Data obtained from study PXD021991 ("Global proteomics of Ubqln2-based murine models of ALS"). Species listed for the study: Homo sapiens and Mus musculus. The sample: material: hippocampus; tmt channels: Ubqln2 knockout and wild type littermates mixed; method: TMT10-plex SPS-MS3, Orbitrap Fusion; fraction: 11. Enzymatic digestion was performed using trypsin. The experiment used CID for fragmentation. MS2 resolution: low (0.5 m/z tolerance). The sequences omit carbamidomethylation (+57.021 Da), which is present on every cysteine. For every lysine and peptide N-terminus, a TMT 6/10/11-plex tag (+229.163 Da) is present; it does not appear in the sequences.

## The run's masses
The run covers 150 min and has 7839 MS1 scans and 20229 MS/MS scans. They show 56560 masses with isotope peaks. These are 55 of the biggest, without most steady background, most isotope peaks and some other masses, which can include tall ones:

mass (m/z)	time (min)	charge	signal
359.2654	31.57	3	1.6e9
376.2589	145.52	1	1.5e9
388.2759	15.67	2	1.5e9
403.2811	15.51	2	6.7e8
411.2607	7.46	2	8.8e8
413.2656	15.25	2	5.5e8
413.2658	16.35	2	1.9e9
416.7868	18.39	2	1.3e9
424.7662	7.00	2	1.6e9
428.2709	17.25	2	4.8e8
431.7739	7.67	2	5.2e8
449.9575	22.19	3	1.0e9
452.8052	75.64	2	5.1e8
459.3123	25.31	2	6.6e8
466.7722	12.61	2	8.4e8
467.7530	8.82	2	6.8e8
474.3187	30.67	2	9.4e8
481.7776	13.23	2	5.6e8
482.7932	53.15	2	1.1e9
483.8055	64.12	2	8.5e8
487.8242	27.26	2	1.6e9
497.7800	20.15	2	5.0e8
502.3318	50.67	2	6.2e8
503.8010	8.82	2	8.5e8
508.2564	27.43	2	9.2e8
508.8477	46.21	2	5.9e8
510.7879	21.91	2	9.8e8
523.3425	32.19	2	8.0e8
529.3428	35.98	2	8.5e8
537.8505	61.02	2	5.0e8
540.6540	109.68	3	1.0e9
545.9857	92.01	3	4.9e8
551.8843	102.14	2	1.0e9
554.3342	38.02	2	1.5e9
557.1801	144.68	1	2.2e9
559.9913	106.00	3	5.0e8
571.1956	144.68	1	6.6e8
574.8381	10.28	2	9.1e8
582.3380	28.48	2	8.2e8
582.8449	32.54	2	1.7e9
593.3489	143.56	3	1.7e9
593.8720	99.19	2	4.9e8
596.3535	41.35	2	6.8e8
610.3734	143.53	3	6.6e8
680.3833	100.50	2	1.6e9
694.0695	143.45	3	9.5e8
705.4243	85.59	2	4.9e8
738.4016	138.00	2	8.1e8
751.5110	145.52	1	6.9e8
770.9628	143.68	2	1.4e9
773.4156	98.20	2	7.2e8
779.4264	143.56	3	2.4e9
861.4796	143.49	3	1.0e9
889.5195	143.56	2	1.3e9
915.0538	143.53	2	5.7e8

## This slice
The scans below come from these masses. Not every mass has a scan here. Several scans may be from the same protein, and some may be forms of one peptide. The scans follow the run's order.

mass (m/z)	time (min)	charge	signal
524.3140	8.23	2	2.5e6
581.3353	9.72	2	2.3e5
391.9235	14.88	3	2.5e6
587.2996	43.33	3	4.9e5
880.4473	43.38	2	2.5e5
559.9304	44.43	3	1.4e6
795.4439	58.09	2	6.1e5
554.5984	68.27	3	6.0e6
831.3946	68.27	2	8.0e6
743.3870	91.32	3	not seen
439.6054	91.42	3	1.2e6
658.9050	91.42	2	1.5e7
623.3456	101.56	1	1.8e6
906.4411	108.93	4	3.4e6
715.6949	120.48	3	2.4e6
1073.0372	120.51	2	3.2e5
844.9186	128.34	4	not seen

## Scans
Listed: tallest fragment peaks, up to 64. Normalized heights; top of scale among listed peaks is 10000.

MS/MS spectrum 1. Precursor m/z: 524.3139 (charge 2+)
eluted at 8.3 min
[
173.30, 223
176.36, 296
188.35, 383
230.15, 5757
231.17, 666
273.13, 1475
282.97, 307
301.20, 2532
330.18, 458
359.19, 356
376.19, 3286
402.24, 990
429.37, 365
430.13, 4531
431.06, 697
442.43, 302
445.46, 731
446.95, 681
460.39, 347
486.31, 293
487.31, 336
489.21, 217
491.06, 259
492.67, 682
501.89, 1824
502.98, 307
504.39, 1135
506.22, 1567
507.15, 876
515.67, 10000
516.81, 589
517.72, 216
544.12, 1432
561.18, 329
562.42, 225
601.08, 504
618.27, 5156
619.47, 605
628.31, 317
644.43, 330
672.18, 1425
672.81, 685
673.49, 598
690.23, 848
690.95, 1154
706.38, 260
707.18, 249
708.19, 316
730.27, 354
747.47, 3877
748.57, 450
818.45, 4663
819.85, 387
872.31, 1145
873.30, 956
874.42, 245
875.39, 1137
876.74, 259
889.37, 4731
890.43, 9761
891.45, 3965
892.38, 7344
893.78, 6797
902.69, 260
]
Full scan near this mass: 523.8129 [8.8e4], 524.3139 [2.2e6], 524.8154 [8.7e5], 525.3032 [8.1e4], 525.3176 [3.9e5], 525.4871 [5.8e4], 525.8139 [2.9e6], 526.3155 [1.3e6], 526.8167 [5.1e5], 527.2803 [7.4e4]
ID: AEGGGAK
Confidence: secure
Protein: Elongation factor Tu, mitochondrial (Tufm, Q8BFR5)
Matched peaks:
- 273.13: a1
- 301.20: b1
- 359.19: y1-NH3
- 376.19: y1
- 402.24: a2
- 430.13: b2
- 431.06: b2 iso1
- 486.31: y3-H2O
- 504.39: y3
- 544.12: b4
- 561.18: y4
- 618.27: y5
- 619.47: y5 iso1
- 672.18: b6
- 730.27: y6-NH3
- 747.47: y6
- 748.57: y6 iso1

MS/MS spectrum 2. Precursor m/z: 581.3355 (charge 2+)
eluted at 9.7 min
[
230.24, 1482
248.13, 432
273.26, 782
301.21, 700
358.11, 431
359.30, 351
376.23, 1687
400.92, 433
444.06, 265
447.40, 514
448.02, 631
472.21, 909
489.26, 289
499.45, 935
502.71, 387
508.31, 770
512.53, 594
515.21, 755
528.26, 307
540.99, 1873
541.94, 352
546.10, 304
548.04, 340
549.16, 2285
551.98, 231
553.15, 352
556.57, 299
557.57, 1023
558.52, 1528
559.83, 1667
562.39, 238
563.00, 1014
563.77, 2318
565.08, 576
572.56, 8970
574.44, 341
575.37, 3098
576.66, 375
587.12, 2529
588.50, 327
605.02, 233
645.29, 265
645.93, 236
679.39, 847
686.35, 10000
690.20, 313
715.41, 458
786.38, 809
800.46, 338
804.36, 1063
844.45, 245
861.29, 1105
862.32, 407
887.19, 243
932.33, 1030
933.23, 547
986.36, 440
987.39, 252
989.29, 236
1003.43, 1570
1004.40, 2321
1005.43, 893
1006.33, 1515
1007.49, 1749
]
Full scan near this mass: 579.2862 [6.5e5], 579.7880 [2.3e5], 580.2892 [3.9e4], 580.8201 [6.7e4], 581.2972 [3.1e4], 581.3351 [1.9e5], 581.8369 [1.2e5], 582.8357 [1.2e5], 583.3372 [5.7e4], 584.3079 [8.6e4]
ID: AGNDAQK
Confidence: favoured
Also possible: AGNDQAK, outside chance
Protein: Nicotinamide/nicotinic acid mononucleotide adenylyltransferase 1 (NMNAT1, Q9HAN9, Homo sapiens), if the peptide is right
Matched peaks (first sequence):
- 273.26: a1
- 301.21: b1
- 376.23: y1
- 472.21: b3
- 572.56: p-H2O^2+
- 575.37: y3
- 587.12: b4
- 786.38: b6
- 804.36: y5
- 844.45: y6-NH3
- 861.29: y6
- 862.32: y6 iso1

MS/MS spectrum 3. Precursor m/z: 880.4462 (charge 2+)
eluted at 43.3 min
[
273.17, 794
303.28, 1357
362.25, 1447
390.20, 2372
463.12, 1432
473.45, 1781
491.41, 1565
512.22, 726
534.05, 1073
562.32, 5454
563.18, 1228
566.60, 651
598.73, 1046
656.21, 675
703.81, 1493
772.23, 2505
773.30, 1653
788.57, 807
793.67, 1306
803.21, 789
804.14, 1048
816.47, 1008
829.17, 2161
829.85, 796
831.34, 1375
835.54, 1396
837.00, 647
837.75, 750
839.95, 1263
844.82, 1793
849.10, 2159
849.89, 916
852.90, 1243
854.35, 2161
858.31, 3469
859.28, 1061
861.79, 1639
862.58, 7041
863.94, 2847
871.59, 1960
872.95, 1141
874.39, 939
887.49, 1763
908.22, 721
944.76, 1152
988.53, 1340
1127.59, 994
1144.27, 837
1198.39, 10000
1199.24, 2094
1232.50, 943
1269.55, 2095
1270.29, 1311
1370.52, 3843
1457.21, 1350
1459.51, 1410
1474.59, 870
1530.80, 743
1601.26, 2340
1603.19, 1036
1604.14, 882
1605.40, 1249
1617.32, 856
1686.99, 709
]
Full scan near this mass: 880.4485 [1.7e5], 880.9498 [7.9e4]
ID: CTAPLTPSSSPEQR
Confidence: secure
Protein: Serine/threonine-protein phosphatase 6 regulatory subunit 3 (Ppp6r3, Q922D4)
Matched peaks:
- 303.28: y2
- 362.25: a1
- 390.20: b1
- 463.12: a2
- 491.41: b2
- 512.22: y4-NH3
- 562.32: b3
- 563.18: b3 iso1
- 772.23: b5 or y7-H2O
- 871.59: p-H2O^2+
- 887.49: y8
- 988.53: y9
- 1198.39: y11
- 1199.24: y11 iso1
- 1269.55: y12
- 1370.52: y13

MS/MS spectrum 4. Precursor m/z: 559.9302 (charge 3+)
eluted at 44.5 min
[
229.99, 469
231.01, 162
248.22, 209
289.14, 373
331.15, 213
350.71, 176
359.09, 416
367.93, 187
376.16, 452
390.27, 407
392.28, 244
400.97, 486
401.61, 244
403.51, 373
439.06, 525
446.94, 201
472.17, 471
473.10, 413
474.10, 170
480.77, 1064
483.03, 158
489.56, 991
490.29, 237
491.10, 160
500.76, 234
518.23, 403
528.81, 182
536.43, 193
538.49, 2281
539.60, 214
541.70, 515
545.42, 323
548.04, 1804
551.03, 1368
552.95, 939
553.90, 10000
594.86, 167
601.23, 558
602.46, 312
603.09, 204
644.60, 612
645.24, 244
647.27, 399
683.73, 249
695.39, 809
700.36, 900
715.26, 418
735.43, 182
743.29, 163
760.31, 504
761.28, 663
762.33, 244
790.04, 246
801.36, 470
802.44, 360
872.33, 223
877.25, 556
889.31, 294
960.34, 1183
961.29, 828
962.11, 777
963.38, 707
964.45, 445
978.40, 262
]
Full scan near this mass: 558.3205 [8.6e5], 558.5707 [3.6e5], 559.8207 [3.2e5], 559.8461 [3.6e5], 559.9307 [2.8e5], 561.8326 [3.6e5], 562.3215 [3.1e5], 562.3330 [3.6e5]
ID: EM[+15.9949]NDAATFYTNR
Confidence: secure
Protein: Adenylyl cyclase-associated protein 2 (Cap2, Q9CYT6)
Matched peaks:
- 289.14: y2
- 331.15: a1
- 359.09: b1
- 390.27: y3
- 472.17: y8^2+
- 480.77: b7-H2O^2+
- 489.56: b7^2+
- 552.95: y4
- 553.90: p-H2O^3+
- 695.39: b10^2+
- 700.36: y5
- 801.36: y6
- 872.33: y7
- 877.25: b6
- 960.34: b7-H2O
- 961.29: b7-H2O iso1
- 978.40: b7

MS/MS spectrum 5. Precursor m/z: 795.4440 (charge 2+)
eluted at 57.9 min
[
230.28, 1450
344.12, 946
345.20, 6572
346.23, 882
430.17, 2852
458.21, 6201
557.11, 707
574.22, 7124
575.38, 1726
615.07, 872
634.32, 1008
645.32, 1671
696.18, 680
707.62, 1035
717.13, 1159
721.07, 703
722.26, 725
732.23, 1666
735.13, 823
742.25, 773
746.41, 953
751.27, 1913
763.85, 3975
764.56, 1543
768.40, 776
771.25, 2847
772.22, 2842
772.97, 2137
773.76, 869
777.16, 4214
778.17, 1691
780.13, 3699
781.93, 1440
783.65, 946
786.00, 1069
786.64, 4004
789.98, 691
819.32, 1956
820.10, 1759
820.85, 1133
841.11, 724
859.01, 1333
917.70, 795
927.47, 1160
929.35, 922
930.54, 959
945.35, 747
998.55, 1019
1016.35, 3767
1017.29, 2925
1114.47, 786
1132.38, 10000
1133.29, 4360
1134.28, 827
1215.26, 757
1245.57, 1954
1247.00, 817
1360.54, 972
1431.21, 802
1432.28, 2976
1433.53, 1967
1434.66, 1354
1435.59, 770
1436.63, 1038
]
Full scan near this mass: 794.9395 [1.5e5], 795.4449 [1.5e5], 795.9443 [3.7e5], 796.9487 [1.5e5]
ID: DLPSESSAPTK
Confidence: secure
Protein: PDZ domain-containing protein 8 (Pdzd8, B9EJ80)
Matched peaks:
- 345.20: b1
- 430.17: a2
- 458.21: b2
- 557.11: y3-NH3
- 574.22: y3
- 575.38: y3 iso1
- 645.32: y4
- 732.23: y5
- 771.25: b5
- 786.64: p-H2O^2+
- 819.32: y6
- 945.35: b7
- 1016.35: b8
- 1017.29: b8 iso1
- 1114.47: y9-H2O
- 1132.38: y9
- 1133.29: y9 iso1
- 1245.57: y10

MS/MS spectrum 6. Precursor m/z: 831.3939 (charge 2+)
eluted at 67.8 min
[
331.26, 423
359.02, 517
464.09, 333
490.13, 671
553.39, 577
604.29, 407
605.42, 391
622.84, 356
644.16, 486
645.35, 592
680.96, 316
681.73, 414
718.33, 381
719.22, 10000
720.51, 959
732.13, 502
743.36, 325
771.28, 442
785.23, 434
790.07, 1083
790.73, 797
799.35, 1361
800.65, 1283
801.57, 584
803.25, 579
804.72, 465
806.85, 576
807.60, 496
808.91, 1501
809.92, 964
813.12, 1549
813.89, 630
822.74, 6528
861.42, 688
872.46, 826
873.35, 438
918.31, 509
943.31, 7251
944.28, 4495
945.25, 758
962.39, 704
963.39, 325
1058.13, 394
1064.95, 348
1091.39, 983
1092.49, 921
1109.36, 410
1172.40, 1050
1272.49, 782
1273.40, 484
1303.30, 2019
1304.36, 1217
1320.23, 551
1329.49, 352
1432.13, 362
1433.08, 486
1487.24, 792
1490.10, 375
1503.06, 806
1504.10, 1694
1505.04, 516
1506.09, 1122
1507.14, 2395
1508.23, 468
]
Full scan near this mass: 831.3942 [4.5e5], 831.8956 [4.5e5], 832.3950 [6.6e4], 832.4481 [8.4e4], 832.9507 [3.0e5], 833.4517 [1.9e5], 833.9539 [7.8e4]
Relative to scan 4, this peptide measures about 16.00 Da lighter. The peaks in common include that scan's b1 and y7. Shifted by that mass: scan 4's b6 to 861.42, b7 to 962.39.
ID: EMNDAATFYTNR
Confidence: secure
Protein: Adenylyl cyclase-associated protein 2 (Cap2, Q9CYT6)
Matched peaks:
- 331.26: a1
- 359.02: b1
- 490.13: b2
- 604.29: b3
- 719.22: b4
- 790.07: b5
- 822.74: p-H2O^2+
- 861.42: b6
- 872.46: y7
- 873.35: y7 iso1
- 943.31: y8
- 944.28: y8 iso1
- 962.39: b7
- 963.39: b7 iso1
- 1091.39: b8-H2O
- 1109.36: b8
- 1172.40: y10
- 1272.49: b9
- 1273.40: b9 iso1
- 1303.30: y11
- 1304.36: y11 iso1

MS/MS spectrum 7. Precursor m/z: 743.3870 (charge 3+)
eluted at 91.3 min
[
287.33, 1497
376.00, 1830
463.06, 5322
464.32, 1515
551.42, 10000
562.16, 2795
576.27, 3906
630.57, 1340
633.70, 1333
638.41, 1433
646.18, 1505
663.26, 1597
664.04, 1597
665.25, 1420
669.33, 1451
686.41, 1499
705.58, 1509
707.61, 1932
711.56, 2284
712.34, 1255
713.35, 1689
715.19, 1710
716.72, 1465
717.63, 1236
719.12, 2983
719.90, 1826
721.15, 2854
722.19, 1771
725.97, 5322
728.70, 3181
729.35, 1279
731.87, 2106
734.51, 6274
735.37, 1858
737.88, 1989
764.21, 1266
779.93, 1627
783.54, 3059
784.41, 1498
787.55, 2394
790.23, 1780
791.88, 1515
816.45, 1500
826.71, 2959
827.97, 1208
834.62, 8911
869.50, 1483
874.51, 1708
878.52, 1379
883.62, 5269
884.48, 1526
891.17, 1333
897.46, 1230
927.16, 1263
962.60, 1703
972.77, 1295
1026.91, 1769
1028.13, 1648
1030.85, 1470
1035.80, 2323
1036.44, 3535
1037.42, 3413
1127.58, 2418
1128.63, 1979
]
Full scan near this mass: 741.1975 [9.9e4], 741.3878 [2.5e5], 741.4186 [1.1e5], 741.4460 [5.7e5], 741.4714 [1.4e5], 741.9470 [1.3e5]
ID: GLGRDEEDTSFESLSK
Confidence: secure
Protein: TRAF family member-associated NF-kappa-B activator (Tank, P70347)
Matched peaks:
- 376.00: y1
- 463.06: y2
- 551.42: b8^2+
- 576.27: y3
- 663.26: y4
- 686.41: y10^2+
- 719.12: b11^2+
- 783.54: b12^2+
- 826.71: b13^2+
- 874.51: b14-H2O^2+
- 883.62: b14^2+
- 927.16: b15^2+
- 1127.58: y8
- 1128.63: y8 iso1

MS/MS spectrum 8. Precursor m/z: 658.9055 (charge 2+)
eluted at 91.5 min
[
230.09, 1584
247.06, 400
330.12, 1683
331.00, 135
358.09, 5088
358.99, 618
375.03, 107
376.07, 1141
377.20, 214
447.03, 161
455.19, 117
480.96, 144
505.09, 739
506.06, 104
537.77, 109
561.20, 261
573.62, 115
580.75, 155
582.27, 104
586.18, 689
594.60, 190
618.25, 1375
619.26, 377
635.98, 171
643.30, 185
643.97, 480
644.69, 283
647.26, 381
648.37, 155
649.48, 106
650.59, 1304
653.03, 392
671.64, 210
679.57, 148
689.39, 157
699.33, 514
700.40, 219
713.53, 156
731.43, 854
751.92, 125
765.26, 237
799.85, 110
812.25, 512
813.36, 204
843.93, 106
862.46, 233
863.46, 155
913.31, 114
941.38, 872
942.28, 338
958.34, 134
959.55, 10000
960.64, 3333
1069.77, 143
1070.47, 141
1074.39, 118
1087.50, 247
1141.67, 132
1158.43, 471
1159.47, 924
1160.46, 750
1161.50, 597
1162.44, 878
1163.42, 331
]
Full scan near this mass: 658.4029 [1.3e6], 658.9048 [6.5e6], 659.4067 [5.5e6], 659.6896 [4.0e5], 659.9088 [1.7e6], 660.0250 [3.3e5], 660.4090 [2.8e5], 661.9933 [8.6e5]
ID: QPMILEK
Confidence: secure
Protein: Elongation factor Tu, mitochondrial (Tufm, Q8BFR5)
Matched peaks:
- 330.12: a1
- 358.09: b1
- 358.99: b1 iso1
- 376.07: y1
- 377.20: y1 iso1
- 505.09: y2
- 506.06: y2 iso1
- 586.18: b3
- 618.25: y3
- 619.26: y3 iso1
- 650.59: p-NH3^2+
- 699.33: b4
- 700.40: b4 iso1
- 731.43: y4
- 812.25: b5
- 813.36: b5 iso1
- 862.46: y5
- 863.46: y5 iso1
- 941.38: b6
- 942.28: b6 iso1
- 959.55: y6
- 960.64: y6 iso1

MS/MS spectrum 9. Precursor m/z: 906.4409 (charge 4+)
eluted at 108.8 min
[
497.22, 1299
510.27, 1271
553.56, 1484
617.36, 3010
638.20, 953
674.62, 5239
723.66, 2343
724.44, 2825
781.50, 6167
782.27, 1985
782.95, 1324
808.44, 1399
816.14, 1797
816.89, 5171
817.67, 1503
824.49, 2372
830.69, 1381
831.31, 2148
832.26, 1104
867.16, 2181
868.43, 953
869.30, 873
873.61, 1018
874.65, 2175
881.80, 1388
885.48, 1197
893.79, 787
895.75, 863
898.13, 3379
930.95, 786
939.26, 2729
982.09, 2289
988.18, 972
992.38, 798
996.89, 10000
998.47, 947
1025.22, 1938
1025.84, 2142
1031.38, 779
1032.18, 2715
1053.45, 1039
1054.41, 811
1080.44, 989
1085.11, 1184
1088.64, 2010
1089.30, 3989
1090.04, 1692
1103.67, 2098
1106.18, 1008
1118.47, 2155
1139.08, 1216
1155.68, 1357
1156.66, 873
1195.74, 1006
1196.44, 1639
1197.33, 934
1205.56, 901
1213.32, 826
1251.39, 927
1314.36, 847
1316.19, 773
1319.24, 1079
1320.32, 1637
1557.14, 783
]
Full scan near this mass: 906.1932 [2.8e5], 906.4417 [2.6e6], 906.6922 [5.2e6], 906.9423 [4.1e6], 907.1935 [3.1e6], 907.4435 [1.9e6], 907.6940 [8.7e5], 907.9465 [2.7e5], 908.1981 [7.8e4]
ID: RDYSLQIQNVDVTDDGPYTCSVQTQHTPR
Confidence: secure
Protein: Neuronal growth regulator 1 (Negr1, Q80Z24)
Matched peaks:
- 510.27: y4
- 553.56: b7^2+
- 617.36: b8^2+
- 638.20: y5
- 674.62: b9^2+
- 781.50: b11^2+
- 881.80: b13^2+
- 939.26: b14^2+
- 982.09: y17^2+
- 992.38: b6
- 996.89: b15^2+
- 1025.22: b16^2+
- 1031.38: y18^2+
- 1053.45: y9
- 1054.41: y9 iso1
- 1088.64: b7-NH3
- 1089.30: y19^2+
- 1195.74: y21^2+
- 1205.56: b19^2+
- 1316.19: y23^2+
- 1320.32: b21-H2O^2+
- 1557.14: b25^2+

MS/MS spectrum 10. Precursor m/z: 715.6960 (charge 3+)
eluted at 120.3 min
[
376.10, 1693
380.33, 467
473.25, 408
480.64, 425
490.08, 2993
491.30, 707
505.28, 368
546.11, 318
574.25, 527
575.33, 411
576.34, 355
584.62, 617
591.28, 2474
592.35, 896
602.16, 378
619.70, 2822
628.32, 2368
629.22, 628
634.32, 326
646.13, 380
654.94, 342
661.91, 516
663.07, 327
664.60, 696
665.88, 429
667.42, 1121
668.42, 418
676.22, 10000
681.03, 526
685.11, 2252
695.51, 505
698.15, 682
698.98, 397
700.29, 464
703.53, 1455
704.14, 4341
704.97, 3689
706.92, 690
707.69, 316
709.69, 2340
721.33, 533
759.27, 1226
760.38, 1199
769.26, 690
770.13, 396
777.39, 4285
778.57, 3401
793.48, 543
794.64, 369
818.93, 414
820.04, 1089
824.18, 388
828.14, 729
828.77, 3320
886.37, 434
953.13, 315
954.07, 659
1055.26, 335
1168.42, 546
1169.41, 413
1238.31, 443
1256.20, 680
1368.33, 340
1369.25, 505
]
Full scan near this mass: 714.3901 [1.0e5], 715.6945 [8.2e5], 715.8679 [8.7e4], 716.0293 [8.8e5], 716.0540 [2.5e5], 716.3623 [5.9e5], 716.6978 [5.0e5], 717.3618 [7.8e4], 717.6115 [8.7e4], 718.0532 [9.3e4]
ID: WETFCTNSLGETNK
Confidence: secure
Protein: Serine/threonine-protein phosphatase 6 regulatory subunit 3 (Ppp6r3, Q922D4)
Matched peaks:
- 376.10: y1
- 490.08: y2
- 546.11: y8^2+
- 574.25: y3-NH3
- 584.62: b7^2+
- 591.28: y3
- 592.35: y3 iso1
- 619.70: b8-H2O^2+ or b8-NH3^2+
- 628.32: b8^2+ or b3-H2O
- 646.13: b3
- 685.11: b9^2+
- 704.14: b10-H2O^2+
- 709.69: p-H2O^3+
- 759.27: y5-H2O
- 777.39: y5
- 793.48: b4
- 828.77: b12^2+
- 1168.42: b7
- 1169.41: b7 iso1

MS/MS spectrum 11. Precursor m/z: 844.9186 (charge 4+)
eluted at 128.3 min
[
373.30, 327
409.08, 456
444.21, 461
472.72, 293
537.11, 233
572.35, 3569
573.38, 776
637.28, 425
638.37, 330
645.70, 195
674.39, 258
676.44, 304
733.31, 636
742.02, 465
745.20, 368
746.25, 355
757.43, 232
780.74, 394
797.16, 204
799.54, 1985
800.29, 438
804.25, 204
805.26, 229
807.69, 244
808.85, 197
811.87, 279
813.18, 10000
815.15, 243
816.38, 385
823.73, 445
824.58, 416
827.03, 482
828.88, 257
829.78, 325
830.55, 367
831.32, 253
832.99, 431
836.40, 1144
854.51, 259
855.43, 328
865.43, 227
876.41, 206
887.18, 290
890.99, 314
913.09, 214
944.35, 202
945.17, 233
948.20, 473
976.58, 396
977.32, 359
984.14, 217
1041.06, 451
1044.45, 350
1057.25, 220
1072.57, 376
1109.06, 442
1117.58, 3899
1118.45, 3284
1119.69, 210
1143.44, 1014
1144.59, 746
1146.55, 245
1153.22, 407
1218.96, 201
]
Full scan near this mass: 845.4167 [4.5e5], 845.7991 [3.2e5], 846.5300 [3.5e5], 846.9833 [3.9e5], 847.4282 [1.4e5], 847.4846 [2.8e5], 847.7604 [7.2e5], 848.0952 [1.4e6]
ID: MAEIAAAGQAPGQGPEAPPIQDEGQGPGFEAR
Confidence: probable
Protein: Calmodulin-binding transcription activator 2 (Camta2, Q80Y50)
Matched peaks:
- 572.35: b10^2+
- 674.39: b4
- 676.44: y6
- 733.31: y7
- 799.54: y15^2+
- 816.38: b6
- 976.58: y19^2+
- 1072.57: b9
- 1117.58: y22^2+
- 1143.44: b10
- 1153.22: y23^2+

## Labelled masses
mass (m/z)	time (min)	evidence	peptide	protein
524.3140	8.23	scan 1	AEGGGAK	Tufm
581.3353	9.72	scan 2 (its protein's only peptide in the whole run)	AGNDAQK (uncertain)	NMNAT1, if the peptide is right (rests on one peptide)
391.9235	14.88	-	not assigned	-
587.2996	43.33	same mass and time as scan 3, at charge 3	CTAPLTPSSSPEQR	Ppp6r3
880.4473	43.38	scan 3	CTAPLTPSSSPEQR	Ppp6r3
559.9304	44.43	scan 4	EM[+15.9949]NDAATFYTNR	Cap2
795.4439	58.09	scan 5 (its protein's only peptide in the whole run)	DLPSESSAPTK	Pdzd8 (rests on one peptide)
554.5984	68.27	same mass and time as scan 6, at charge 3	EMNDAATFYTNR	Cap2
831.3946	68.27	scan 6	EMNDAATFYTNR	Cap2
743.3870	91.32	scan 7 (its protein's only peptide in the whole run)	GLGRDEEDTSFESLSK	Tank (rests on one peptide)
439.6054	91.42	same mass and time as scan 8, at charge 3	QPMILEK	Tufm
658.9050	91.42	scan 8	QPMILEK	Tufm
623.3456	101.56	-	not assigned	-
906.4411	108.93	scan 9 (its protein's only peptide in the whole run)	RDYSLQIQNVDVTDDGPYTCSVQTQHTPR	Negr1 (rests on one peptide)
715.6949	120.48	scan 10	WETFCTNSLGETNK	Ppp6r3
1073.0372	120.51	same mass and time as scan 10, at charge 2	WETFCTNSLGETNK	Ppp6r3
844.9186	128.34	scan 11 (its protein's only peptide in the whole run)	MAEIAAAGQAPGQGPEAPPIQDEGQGPGFEAR	Camta2 (rests on one peptide)

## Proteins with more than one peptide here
- Scans 1 and 8: 2 peptides of Elongation factor Tu, mitochondrial (Tufm, Q8BFR5). These scans cover residues 82-88 and 412-418 of its 452 residues.
- Scans 3 and 10: 2 peptides of Serine/threonine-protein phosphatase 6 regulatory subunit 3 (Ppp6r3, Q922D4). These scans cover residues 496-509 and 815-828 of its 844 residues.